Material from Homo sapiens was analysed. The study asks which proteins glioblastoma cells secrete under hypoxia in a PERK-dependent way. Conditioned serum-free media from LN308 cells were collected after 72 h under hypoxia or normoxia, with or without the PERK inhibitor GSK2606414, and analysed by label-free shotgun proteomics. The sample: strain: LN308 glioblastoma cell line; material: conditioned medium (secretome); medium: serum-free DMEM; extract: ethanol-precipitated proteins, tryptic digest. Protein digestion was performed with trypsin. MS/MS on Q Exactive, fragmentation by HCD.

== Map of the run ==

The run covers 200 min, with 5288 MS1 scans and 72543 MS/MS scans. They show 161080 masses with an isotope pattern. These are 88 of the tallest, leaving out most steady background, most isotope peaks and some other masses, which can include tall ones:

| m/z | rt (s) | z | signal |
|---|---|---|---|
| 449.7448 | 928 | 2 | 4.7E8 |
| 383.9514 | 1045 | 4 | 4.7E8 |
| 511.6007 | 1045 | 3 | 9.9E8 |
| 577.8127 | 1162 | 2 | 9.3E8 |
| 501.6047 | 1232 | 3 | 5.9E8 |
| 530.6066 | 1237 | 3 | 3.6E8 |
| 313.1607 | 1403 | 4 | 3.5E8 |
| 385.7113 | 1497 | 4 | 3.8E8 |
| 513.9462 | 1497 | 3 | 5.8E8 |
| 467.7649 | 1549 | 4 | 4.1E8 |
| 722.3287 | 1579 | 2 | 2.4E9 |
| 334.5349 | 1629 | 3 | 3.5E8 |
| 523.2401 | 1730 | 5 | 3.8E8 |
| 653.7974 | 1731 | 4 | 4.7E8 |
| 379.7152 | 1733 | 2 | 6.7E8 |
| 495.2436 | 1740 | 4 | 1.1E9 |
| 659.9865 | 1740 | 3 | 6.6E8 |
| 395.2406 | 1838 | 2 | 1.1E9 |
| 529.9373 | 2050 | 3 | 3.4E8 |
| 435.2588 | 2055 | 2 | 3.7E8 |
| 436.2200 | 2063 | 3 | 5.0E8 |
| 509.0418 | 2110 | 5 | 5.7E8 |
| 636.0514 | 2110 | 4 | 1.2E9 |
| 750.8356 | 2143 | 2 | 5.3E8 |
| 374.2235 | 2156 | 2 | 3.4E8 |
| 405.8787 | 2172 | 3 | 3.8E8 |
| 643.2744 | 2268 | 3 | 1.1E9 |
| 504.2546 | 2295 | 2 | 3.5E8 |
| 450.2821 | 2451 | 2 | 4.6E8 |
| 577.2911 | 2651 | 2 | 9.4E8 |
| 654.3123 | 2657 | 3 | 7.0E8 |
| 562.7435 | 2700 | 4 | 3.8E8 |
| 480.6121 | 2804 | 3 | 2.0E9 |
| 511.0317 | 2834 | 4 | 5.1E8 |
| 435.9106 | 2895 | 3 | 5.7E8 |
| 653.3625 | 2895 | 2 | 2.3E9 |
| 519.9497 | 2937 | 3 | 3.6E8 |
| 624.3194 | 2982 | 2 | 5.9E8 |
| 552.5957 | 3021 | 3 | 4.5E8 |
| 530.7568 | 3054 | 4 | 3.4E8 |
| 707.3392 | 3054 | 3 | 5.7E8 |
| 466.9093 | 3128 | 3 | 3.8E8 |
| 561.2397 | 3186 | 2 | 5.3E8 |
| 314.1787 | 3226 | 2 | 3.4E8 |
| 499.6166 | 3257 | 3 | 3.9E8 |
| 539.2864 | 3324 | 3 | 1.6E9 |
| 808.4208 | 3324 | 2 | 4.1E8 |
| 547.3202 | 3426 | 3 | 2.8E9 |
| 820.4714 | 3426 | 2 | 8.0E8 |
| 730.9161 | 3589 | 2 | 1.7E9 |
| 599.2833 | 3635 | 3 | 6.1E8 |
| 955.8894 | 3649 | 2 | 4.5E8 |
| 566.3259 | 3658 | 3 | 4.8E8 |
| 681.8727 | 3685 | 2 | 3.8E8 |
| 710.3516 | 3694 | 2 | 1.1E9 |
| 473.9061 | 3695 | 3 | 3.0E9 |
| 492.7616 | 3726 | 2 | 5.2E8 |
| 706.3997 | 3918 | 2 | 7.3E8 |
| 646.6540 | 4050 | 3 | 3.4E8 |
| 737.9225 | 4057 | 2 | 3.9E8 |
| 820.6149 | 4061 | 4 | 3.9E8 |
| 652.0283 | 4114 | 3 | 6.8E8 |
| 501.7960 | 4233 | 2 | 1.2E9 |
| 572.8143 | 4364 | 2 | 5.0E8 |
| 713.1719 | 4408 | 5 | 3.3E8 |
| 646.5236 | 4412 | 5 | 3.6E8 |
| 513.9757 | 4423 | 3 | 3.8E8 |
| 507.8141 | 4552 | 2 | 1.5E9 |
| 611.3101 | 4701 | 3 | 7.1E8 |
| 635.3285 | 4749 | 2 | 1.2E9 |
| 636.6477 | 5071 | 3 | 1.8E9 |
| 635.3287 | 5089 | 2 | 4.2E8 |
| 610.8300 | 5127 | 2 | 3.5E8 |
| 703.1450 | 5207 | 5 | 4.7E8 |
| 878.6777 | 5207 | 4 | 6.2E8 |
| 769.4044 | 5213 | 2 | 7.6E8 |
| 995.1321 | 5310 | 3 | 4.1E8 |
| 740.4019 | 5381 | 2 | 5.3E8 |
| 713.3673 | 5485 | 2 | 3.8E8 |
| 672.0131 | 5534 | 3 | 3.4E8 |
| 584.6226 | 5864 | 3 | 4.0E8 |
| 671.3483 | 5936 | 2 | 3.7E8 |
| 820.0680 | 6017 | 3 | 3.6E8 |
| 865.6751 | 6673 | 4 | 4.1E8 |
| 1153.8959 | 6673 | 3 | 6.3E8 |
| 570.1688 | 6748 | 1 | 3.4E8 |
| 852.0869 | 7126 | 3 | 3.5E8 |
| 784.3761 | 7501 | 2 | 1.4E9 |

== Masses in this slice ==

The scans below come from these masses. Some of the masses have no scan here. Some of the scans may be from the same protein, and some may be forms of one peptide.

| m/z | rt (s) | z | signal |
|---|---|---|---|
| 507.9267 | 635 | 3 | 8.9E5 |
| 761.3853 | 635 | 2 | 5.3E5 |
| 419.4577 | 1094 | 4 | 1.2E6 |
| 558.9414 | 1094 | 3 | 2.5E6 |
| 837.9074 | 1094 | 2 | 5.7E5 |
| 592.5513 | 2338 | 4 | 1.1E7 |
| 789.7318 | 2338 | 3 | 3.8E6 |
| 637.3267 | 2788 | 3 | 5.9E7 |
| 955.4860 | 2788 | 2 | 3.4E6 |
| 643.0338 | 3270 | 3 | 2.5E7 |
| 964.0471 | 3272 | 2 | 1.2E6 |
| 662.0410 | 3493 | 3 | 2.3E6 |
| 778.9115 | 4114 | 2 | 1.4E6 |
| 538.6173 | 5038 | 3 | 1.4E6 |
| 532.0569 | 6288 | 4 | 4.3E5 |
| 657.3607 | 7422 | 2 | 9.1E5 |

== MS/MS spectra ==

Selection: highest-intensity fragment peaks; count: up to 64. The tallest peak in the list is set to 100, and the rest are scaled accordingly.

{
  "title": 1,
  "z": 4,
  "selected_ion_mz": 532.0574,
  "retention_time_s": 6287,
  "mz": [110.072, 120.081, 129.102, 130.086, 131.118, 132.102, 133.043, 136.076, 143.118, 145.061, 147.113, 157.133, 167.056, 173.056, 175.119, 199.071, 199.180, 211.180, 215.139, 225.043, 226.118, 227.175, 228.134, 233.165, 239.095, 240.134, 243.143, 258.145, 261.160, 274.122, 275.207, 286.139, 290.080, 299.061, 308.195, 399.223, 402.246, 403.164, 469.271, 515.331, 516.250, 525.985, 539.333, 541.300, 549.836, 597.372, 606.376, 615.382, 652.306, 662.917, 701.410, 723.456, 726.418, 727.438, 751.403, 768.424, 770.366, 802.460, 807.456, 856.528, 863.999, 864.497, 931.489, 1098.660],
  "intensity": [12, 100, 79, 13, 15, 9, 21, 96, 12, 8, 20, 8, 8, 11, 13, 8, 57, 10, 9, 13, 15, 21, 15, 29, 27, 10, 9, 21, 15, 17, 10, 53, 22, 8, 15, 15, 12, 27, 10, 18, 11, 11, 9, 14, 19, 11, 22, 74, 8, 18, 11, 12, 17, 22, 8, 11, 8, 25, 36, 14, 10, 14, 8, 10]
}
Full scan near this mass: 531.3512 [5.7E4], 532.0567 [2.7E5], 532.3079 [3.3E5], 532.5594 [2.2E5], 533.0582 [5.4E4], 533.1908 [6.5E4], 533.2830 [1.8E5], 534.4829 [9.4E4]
Labelled peaks:
m/z 129.102: y1-H2O
m/z 130.086: y1-NH3
m/z 133.043: C(cam) immonium
m/z 145.061: a2
m/z 147.113: y1
m/z 173.056: b2
m/z 258.145: a3
m/z 275.207: y2
m/z 286.139: b3
m/z 308.195: y6^2
m/z 399.223: b4
m/z 403.164: internal-LC[Carbamidomethyl]E
m/z 516.250: internal-ILC[Carbamidomethyl]E
m/z 549.836: y10^2
m/z 597.372: y6-H2O
m/z 606.376: y11^2
m/z 615.382: y6
m/z 662.917: y12^2
m/z 726.418: y7-NH3
m/z 727.438: y13^2
m/z 807.456: y14^2
m/z 856.528: y8
m/z 863.999: y15^2
m/z 864.497: y15^2 13C
m/z 1098.660: y10
Suggested sequence: DGIILC[Carbamidomethyl]ELINKLQPGSVKK (0.99)
Protein: Calponin-3 (CNN3, Q15417)

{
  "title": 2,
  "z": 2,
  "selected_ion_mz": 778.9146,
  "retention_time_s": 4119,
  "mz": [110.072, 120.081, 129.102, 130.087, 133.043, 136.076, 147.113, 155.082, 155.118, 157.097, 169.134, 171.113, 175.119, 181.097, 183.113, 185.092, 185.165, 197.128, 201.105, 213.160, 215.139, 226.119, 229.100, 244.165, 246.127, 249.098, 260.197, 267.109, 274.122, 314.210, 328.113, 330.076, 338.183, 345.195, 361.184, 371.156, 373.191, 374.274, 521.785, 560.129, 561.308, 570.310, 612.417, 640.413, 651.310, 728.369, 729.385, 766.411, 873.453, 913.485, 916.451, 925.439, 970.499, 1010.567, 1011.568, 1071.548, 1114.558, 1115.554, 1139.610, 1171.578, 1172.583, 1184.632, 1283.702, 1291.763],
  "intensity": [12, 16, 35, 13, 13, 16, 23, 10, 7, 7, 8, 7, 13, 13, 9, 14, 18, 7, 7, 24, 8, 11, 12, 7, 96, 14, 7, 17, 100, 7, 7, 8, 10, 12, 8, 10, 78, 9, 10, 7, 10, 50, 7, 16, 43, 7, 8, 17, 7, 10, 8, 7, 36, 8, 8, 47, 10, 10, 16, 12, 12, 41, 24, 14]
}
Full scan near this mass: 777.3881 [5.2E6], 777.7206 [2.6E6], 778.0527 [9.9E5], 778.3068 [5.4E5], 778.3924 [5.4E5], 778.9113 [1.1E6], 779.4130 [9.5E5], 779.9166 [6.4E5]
Labelled peaks:
m/z 120.081: F immonium
m/z 129.102: y1-H2O
m/z 130.087: y1-NH3
m/z 133.043: a1
m/z 136.076: Y immonium
m/z 147.113: y1
m/z 185.165: internal-LV-CO
m/z 197.128: internal-LT-H2O
m/z 213.160: internal-LV
m/z 215.139: internal-LT
m/z 246.127: a2
m/z 274.122: b2
m/z 314.210: internal-VLT
m/z 345.195: a3
m/z 373.191: b3
m/z 374.274: y3
m/z 766.411: y7
m/z 913.485: y8
m/z 970.499: y9
m/z 1071.548: y10
m/z 1184.632: y11
m/z 1283.702: y12
Suggested sequence: C[Carbamidomethyl]LVLTGFGGYDKVK (0.99)
Protein: Synaptic vesicle membrane protein VAT-1 homolog (VAT1, Q99536)

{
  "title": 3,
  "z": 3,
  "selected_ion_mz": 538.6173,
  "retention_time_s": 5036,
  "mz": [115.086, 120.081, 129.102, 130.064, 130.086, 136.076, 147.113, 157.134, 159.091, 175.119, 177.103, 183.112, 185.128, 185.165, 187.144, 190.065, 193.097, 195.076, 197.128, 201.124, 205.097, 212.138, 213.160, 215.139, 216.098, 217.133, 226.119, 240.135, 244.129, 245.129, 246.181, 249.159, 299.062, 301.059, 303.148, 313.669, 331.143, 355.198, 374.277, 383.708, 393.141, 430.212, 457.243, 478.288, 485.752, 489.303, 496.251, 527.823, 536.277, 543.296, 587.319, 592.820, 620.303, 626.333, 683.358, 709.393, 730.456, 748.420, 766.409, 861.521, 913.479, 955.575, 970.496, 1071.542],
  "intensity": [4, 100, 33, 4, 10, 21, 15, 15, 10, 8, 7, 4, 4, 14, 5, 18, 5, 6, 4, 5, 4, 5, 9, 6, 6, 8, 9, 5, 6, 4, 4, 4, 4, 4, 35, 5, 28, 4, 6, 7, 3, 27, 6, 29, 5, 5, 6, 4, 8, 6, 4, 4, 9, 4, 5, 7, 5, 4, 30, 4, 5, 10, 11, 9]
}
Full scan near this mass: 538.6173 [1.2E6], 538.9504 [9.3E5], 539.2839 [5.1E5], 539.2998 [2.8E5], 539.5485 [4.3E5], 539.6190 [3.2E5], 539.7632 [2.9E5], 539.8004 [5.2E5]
Compared with scan 2, the neutral mass is about 57.02 Da heavier. The peaks in common include that scan's y1, y3, y7, y8, y9 and y10. Moved by the same mass: that scan's b2 to 331.143, b3 to 430.212.
Labelled peaks:
m/z 120.081: F immonium
m/z 129.102: y1-H2O
m/z 130.086: y1-NH3
m/z 136.076: Y immonium
m/z 147.113: y1
m/z 177.103: internal-GF-CO
m/z 185.165: internal-LV-CO
m/z 187.144: internal-LT-CO
m/z 190.065: a1
m/z 197.128: internal-LT-H2O
m/z 205.097: internal-GF
m/z 213.160: internal-LV
m/z 215.139: internal-LT
m/z 244.129: internal-DK
m/z 246.181: y2
m/z 303.148: a2
m/z 331.143: b2
m/z 355.198: y6^2
m/z 374.277: y3
m/z 383.708: y7^2
m/z 393.141: internal-GGYD
m/z 430.212: b3
m/z 457.243: y8^2
m/z 485.752: y9^2
m/z 489.303: y4
m/z 536.277: y10^2
m/z 543.296: b4
m/z 592.820: y11^2
m/z 626.333: b5-H2O
m/z 683.358: b6-H2O
m/z 709.393: y6
m/z 766.409: y7
m/z 913.479: y8
m/z 970.496: y9
m/z 1071.542: y10
Suggested sequence: [Carbamidomethyl]-C[Carbamidomethyl]LVLTGFGGYDKVK (0.75)
Protein: Synaptic vesicle membrane protein VAT-1 homolog (VAT1, Q99536), if the peptide is right

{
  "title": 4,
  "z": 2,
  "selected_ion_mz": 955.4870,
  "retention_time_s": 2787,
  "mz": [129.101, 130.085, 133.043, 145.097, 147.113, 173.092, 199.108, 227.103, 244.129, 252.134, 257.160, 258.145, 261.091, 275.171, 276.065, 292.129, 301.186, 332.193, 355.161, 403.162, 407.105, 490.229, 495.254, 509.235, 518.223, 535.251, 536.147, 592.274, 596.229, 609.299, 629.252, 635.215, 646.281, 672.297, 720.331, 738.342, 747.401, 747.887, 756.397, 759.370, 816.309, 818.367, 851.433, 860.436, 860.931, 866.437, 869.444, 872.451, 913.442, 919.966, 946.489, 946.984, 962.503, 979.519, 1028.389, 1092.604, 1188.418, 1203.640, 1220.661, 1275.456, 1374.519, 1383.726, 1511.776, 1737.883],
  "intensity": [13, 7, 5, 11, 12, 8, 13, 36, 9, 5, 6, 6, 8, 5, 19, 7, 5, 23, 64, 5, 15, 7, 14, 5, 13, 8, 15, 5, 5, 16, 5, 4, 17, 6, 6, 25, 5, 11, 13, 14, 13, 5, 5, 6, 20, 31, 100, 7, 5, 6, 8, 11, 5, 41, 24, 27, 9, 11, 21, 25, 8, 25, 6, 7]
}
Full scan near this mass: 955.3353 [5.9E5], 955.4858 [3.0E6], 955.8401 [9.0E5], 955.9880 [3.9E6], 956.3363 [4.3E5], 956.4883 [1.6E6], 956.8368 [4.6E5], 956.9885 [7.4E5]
Labelled peaks:
m/z 129.101: y1-H2O
m/z 130.085: y1-NH3
m/z 145.097: a2
m/z 147.113: y1
m/z 173.092: b2
m/z 199.108: internal-TP
m/z 227.103: internal-PE
m/z 252.134: b3-H2O
m/z 257.160: y2-H2O
m/z 258.145: y2-NH3
m/z 275.171: y2
m/z 292.129: internal-QY
m/z 332.193: y3
m/z 355.161: internal-PEQ
m/z 495.254: y4
m/z 509.235: b5-H2O
m/z 518.223: internal-PEQY
m/z 535.251: internal-KENY
m/z 592.274: y5-NH3
m/z 609.299: y5
m/z 646.281: internal-PEQYQ
m/z 672.297: b6-H2O
m/z 720.331: y6-H2O
m/z 738.342: y6
m/z 747.887: y12-NH3^2
m/z 756.397: y12^2
m/z 759.370: internal-PEQYQI
m/z 818.367: b7
m/z 860.436: y14-H2O^2
m/z 860.931: y14-NH3^2
m/z 866.437: y7
m/z 869.444: y14^2
m/z 913.442: b8-H2O
m/z 919.966: y15^2
m/z 946.489: prec-H2O^2
m/z 946.984: prec-H2O^2 13C
m/z 962.503: y8-NH3
m/z 979.519: y8
m/z 1092.604: y9
m/z 1203.640: y10-NH3
m/z 1220.661: y10
m/z 1383.726: y11
m/z 1511.776: y12
m/z 1737.883: y14
Suggested sequence: ATPEQYQILKENYGQK (0.99)
Protein: Farnesyl pyrophosphate synthase (FDPS, P14324)

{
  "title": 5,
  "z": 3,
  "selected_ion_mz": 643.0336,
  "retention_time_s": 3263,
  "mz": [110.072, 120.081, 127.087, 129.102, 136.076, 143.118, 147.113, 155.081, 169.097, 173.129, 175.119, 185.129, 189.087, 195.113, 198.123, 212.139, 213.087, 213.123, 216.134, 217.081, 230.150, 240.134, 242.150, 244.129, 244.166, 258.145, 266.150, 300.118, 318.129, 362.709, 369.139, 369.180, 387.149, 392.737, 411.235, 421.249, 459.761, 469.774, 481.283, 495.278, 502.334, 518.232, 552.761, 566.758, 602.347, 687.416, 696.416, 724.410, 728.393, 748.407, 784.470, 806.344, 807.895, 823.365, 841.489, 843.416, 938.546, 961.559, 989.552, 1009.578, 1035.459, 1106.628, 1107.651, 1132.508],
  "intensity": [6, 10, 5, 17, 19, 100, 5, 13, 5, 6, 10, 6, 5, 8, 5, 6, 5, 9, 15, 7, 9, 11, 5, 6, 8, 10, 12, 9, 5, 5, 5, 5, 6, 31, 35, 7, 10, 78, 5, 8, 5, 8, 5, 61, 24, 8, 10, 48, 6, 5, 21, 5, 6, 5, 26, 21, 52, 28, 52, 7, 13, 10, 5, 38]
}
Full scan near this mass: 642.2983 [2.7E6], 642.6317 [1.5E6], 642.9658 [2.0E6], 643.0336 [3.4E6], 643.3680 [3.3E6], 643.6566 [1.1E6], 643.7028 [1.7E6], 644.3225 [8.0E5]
Labelled peaks:
m/z 127.087: internal-PG-CO
m/z 155.081: internal-PG
m/z 169.097: internal-PA
m/z 175.119: y1
m/z 195.113: internal-PP
m/z 240.134: internal-PAA
m/z 242.150: b2
m/z 266.150: internal-APP
m/z 362.709: b7^2
m/z 392.737: y7^2
m/z 411.235: b8^2
m/z 421.249: y8^2
m/z 459.761: b9^2
m/z 469.774: y9^2
m/z 495.278: b10^2
m/z 502.334: y4
m/z 602.347: y12^2
m/z 687.416: y6
m/z 696.416: a7
m/z 724.410: b7
m/z 784.470: y7
m/z 841.489: y8
m/z 938.546: y9
m/z 961.559: a10
m/z 989.552: b10
m/z 1009.578: y10
m/z 1106.628: y11
Suggested sequence: LQSRPAAPPAPGPGQLTLR (0.99)
Protein: Synaptic vesicle membrane protein VAT-1 homolog (VAT1, Q99536)

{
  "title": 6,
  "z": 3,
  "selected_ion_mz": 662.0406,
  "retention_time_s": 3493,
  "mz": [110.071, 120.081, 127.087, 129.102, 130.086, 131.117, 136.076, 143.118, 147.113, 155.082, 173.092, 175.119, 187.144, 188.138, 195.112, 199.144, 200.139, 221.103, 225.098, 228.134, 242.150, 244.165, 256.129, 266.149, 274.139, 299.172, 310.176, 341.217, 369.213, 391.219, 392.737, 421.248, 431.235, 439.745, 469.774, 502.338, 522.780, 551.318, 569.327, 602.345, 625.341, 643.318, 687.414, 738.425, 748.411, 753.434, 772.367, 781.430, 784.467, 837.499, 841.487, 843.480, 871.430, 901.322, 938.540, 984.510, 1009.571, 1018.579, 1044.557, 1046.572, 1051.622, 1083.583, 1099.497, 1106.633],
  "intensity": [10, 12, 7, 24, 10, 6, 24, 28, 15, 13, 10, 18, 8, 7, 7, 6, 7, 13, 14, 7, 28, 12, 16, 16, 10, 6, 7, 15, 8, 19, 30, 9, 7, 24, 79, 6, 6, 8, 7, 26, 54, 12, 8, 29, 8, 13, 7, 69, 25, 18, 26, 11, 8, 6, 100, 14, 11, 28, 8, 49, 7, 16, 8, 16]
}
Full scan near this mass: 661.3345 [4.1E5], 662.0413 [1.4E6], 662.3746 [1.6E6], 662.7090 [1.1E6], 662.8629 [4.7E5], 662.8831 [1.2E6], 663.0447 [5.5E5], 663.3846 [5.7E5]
Compared with scan 5, the neutral mass is about 57.02 Da heavier. Recurring here: that scan's y7^2, y8, y8^2, y9, y9^2, y10, y11 and y12^2. Moved by the same mass, divided by the ion's charge: scan 5's b2 to 299.172, b7 to 781.430, b7^2 to 391.219, b8^2 to 439.745, b10 to 1046.572.
Labelled peaks:
m/z 127.087: internal-PG-CO
m/z 143.118: a1
m/z 155.082: internal-PG
m/z 175.119: y1
m/z 195.112: internal-PP
m/z 242.150: internal-QL
m/z 266.149: internal-APP
m/z 299.172: b2
m/z 391.219: b7^2
m/z 392.737: y7^2
m/z 421.248: y8^2
m/z 431.235: b8-NH3^2
m/z 439.745: b8^2
m/z 469.774: y9^2
m/z 502.338: y4
m/z 602.345: y12^2
m/z 687.414: y6
m/z 753.434: a7
m/z 781.430: b7
m/z 784.467: y7
m/z 841.487: y8
m/z 843.480: y17^2
m/z 938.540: y9
m/z 1009.571: y10
m/z 1018.579: a10
m/z 1046.572: b10
m/z 1106.633: y11
Suggested sequence: [Carbamidomethyl]-LQSRPAAPPAPGPGQLTLR (0.60)
Protein: Synaptic vesicle membrane protein VAT-1 homolog (VAT1, Q99536), if the peptide is right

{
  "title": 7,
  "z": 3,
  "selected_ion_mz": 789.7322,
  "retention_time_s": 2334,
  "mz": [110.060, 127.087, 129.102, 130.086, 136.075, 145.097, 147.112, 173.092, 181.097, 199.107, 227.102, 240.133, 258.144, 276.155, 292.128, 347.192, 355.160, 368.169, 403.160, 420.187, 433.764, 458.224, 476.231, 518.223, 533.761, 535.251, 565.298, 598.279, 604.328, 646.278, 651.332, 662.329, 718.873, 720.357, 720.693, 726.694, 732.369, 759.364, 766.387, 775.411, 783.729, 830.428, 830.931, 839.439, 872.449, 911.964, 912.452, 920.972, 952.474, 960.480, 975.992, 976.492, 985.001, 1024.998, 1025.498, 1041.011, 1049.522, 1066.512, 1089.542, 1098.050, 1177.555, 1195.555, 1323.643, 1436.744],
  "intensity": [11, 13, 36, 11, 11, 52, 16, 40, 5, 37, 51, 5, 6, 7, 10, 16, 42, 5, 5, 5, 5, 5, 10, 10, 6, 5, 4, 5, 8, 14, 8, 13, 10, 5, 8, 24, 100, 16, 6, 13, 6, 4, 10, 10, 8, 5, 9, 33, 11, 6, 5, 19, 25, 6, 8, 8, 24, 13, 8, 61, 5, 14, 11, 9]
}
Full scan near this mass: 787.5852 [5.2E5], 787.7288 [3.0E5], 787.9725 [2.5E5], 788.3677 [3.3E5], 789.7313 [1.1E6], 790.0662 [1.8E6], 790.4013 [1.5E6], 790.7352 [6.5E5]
Against scan 4, this peptide measures about 457.22 Da heavier. Shared peaks include scan 4's b2 and y1. Moved by the same mass: scan 4's y4 to 952.474 (y8 here), y5 to 1066.512 (y9 here), y6 to 1195.555 (y10 here), y7 to 1323.643 (y11 here), y8 to 1436.744 (y12 here).
Labelled peaks:
m/z 129.102: y1-H2O
m/z 130.086: y1-NH3
m/z 136.075: Y immonium
m/z 145.097: a2
m/z 147.112: y1
m/z 173.092: b2
m/z 181.097: internal-TP-H2O
m/z 199.107: internal-TP
m/z 227.102: internal-PE
m/z 258.144: y2-H2O
m/z 276.155: y2
m/z 292.128: internal-QY
m/z 347.192: y3
m/z 355.160: internal-PEQ
m/z 420.187: internal-QYQ
m/z 458.224: y4-H2O
m/z 476.231: y4
m/z 518.223: internal-PEQY
m/z 533.761: y9^2
m/z 535.251: internal-KENY
m/z 598.279: y10^2
m/z 604.328: y5
m/z 646.278: internal-PEQYQ
m/z 651.332: b11^2
m/z 662.329: y11^2
m/z 718.873: y12^2
m/z 732.369: y18^3
m/z 759.364: internal-PEQYQI
m/z 775.411: y13^2
m/z 783.729: prec-H2O^3
m/z 830.931: y14-NH3^2
m/z 839.439: y14^2
m/z 911.964: y15-H2O^2
m/z 912.452: y15-NH3^2
m/z 920.972: y15^2
m/z 952.474: y8
m/z 975.992: y16-H2O^2
m/z 976.492: y16-NH3^2
m/z 985.001: y16^2
m/z 1041.011: y17-NH3^2
m/z 1049.522: y17^2
m/z 1066.512: y9
m/z 1089.542: y18-NH3^2
m/z 1098.050: y18^2
m/z 1177.555: y10-H2O
m/z 1195.555: y10
m/z 1323.643: y11
m/z 1436.744: y12
Suggested sequence: ATPEQYQILKENYGQKEAEK (0.99)
Protein: Farnesyl pyrophosphate synthase (FDPS, P14324)

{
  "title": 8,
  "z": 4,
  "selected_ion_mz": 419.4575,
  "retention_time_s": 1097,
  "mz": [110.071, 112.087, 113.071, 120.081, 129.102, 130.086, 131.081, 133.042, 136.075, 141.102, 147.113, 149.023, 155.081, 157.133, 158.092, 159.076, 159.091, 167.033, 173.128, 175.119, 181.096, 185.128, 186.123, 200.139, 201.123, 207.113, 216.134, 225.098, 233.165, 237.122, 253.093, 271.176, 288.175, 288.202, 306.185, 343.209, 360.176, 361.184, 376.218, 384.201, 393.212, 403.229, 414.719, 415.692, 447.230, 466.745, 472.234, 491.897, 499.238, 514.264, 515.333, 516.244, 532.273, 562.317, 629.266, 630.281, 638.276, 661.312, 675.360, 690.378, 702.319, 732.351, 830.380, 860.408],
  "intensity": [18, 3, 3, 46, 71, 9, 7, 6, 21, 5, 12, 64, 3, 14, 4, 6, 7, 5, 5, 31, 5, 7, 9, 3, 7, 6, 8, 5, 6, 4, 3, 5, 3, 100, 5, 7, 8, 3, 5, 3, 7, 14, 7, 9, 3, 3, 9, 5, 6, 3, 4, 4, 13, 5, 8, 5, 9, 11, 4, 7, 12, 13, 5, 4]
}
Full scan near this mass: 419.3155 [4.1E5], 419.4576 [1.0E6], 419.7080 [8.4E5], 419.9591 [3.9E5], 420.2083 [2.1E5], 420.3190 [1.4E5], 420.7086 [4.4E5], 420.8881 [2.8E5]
Labelled peaks:
m/z 110.071: H immonium
m/z 112.087: R-NH3 immonium
m/z 131.081: internal-AS-CO
m/z 136.075: Y immonium
m/z 157.133: a2
m/z 158.092: y1-NH3
m/z 159.076: internal-AS
m/z 175.119: y1
m/z 185.128: b2
m/z 216.134: internal-SK
m/z 225.098: internal-DH-CO
m/z 253.093: internal-DH
m/z 271.176: y2-NH3
m/z 288.202: y2
m/z 403.229: y3
m/z 472.234: b8^2
m/z 499.238: y8^2
m/z 514.264: y4-H2O
m/z 532.273: y4
m/z 661.312: y5
m/z 732.351: y6
m/z 860.408: y7
Suggested sequence: IASKYDHQAEEDLR (0.99)
Protein: Calponin-3 (CNN3, Q15417)

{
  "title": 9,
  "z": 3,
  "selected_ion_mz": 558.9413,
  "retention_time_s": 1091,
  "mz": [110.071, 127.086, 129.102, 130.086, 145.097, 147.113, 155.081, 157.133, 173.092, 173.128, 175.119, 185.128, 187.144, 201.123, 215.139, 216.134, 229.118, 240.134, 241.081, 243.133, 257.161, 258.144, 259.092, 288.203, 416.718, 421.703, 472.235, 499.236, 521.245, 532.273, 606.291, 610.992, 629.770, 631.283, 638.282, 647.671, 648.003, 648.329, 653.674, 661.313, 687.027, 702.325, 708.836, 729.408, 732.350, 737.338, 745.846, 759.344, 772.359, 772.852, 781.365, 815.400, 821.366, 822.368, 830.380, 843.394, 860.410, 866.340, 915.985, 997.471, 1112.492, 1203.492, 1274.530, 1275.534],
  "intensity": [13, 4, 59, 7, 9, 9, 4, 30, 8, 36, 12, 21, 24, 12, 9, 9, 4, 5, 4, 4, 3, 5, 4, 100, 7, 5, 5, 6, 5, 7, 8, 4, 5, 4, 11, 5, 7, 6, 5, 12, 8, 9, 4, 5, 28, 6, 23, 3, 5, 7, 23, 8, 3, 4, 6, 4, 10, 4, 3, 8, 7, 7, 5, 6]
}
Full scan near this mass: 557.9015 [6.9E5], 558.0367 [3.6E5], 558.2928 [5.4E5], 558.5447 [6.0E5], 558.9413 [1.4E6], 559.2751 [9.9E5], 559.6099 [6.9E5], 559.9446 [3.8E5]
The same neutral mass as scan 8, at another charge and at about the same time. Shared peaks include scan 8's b8^2, y1, y2, y4, y5, y6, y7 and y8^2.
Labelled peaks:
m/z 110.071: H immonium
m/z 157.133: a2
m/z 175.119: y1
m/z 185.128: b2
m/z 201.123: internal-DL-CO
m/z 216.134: internal-SK
m/z 229.118: internal-DL
m/z 241.081: internal-EE-H2O
m/z 259.092: internal-EE
m/z 288.203: y2
m/z 421.703: y7-H2O^2
m/z 472.235: b8^2
m/z 499.236: y8^2
m/z 521.245: y13^3
m/z 532.273: y4
m/z 629.770: y10-NH3^2
m/z 638.282: y10^2
m/z 661.313: y5
m/z 702.325: y11^2
m/z 732.350: y6
m/z 737.338: y12-NH3^2
m/z 745.846: y12^2
m/z 772.359: y13-H2O^2
m/z 772.852: y13-NH3^2
m/z 781.365: y13^2
m/z 815.400: b7
m/z 860.410: y7
m/z 997.471: y8
m/z 1112.492: y9
Suggested sequence: IASKYDHQAEEDLR (0.99)
Protein: Calponin-3 (CNN3, Q15417)

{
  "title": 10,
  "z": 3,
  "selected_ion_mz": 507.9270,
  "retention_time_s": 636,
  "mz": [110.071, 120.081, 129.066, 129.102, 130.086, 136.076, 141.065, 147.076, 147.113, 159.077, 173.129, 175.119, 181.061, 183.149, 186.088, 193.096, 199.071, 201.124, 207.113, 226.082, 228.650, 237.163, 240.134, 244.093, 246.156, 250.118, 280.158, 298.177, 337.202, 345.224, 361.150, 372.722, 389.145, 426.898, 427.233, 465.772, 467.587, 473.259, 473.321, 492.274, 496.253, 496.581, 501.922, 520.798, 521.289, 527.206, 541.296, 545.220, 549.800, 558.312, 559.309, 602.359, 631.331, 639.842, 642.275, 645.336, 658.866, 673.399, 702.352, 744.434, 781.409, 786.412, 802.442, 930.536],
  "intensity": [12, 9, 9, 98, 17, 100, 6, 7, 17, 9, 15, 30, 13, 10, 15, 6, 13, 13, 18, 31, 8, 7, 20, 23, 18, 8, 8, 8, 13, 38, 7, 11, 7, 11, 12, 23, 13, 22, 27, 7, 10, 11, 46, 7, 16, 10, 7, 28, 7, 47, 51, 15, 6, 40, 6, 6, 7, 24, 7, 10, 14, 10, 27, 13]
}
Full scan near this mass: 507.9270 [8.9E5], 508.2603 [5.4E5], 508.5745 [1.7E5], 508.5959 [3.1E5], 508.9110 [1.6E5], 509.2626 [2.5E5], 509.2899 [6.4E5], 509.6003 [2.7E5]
Labelled peaks:
m/z 136.076: Y immonium
m/z 175.119: y1
m/z 186.088: internal-GQ
m/z 226.082: b2-H2O
m/z 228.650: y4-NH3^2
m/z 237.163: y4^2
m/z 244.093: b2
m/z 246.156: y2
m/z 337.202: y6^2
m/z 345.224: y3
m/z 389.145: b3-H2O
m/z 426.898: y11^3
m/z 427.233: y11^3 13C
m/z 465.772: y8^2
m/z 473.321: y4
m/z 501.922: prec-H2O^3
m/z 520.798: y9-H2O^2
m/z 521.289: y9-NH3^2
m/z 549.800: y10-NH3^2
m/z 558.312: y10^2
m/z 602.359: y5
m/z 631.331: y11-NH3^2
m/z 639.842: y11^2
m/z 673.399: y6
m/z 802.442: y7
m/z 930.536: y8
Suggested sequence: ENYGQKEAEKVAR (0.99)
Protein: Farnesyl pyrophosphate synthase (FDPS, P14324)

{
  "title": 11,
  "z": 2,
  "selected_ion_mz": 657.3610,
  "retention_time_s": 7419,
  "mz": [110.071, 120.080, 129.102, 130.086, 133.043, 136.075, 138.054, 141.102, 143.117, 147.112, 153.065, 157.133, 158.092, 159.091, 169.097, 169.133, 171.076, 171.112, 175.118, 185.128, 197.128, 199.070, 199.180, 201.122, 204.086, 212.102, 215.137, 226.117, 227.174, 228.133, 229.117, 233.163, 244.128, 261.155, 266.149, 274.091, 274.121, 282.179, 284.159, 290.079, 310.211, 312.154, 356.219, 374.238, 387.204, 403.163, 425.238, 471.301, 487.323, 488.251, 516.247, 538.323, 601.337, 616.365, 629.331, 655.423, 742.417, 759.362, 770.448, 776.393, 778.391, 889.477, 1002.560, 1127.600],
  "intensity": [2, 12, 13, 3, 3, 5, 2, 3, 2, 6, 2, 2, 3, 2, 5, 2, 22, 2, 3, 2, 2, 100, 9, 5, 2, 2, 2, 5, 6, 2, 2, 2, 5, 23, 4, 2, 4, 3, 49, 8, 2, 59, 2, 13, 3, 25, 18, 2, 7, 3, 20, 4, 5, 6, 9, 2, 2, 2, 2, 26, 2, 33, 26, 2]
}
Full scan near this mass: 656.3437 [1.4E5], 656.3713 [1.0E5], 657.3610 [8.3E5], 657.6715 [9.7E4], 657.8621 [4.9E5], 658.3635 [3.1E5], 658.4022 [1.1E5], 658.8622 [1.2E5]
Labelled peaks:
m/z 129.102: y1-H2O
m/z 130.086: y1-NH3
m/z 133.043: C(cam) immonium
m/z 143.117: internal-GI-CO
m/z 147.112: y1
m/z 171.076: a2
m/z 171.112: internal-GI
m/z 199.070: b2
m/z 199.180: internal-II-CO
m/z 227.174: internal-II
m/z 228.133: internal-IN
m/z 244.128: y2-NH3
m/z 261.155: y2
m/z 274.121: internal-LC[Carbamidomethyl]
m/z 284.159: a3
m/z 290.079: internal-C[Carbamidomethyl]E
m/z 312.154: b3
m/z 356.219: internal-ELI
m/z 374.238: y3
m/z 387.204: internal-ILC[Carbamidomethyl]
m/z 403.163: internal-LC[Carbamidomethyl]E
m/z 425.238: b4
m/z 487.323: y4
m/z 516.247: internal-ILC[Carbamidomethyl]E
m/z 538.323: b5
m/z 616.365: y5
m/z 759.362: y6-NH3
m/z 776.393: y6
m/z 889.477: y7
m/z 1002.560: y8
Suggested sequence: [Delta:H(2)C(2)]-DGIILC[Carbamidomethyl]ELINK (0.90)
Protein: Calponin-3 (CNN3, Q15417)

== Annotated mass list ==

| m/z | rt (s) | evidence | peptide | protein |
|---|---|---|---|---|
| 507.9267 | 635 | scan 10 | ENYGQKEAEKVAR | FDPS |
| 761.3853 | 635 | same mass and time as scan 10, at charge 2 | ENYGQKEAEKVAR | FDPS |
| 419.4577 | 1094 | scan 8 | IASKYDHQAEEDLR | CNN3 |
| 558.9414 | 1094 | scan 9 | IASKYDHQAEEDLR | CNN3 |
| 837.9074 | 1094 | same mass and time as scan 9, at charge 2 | IASKYDHQAEEDLR | CNN3 |
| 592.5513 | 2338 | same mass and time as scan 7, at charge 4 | ATPEQYQILKENYGQKEAEK | FDPS |
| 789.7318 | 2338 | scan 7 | ATPEQYQILKENYGQKEAEK | FDPS |
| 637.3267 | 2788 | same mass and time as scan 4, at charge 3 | ATPEQYQILKENYGQK | FDPS |
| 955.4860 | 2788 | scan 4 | ATPEQYQILKENYGQK | FDPS |
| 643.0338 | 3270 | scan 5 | LQSRPAAPPAPGPGQLTLR | VAT1 |
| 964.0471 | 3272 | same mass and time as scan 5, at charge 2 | LQSRPAAPPAPGPGQLTLR | VAT1 |
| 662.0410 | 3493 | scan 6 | [Carbamidomethyl]-LQSRPAAPPAPGPGQLTLR (uncertain) | VAT1, if the peptide is right |
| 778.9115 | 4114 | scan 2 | C[Carbamidomethyl]LVLTGFGGYDKVK | VAT1 |
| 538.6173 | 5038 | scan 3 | [Carbamidomethyl]-C[Carbamidomethyl]LVLTGFGGYDKVK (uncertain) | VAT1, if the peptide is right |
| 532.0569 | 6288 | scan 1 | DGIILC[Carbamidomethyl]ELINKLQPGSVKK | CNN3 |
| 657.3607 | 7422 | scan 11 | [Delta:H(2)C(2)]-DGIILC[Carbamidomethyl]ELINK | CNN3 |

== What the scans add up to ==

- Scans 1, 8, 9 and 11: 3 peptides of Calponin-3 (CNN3, Q15417). These scans cover residues 20-33 and 54-72 of its 329 residues.
- Scans 2 and 5: 2 peptides of Synaptic vesicle membrane protein VAT-1 homolog (VAT1, Q99536). These scans cover residues 50-82 of its 393 residues. Scans 3 and 6 may belong here too.
- Scans 4, 7 and 10: 3 peptides of Farnesyl pyrophosphate synthase (FDPS, P14324). These scans cover residues 344-366 of its 419 residues.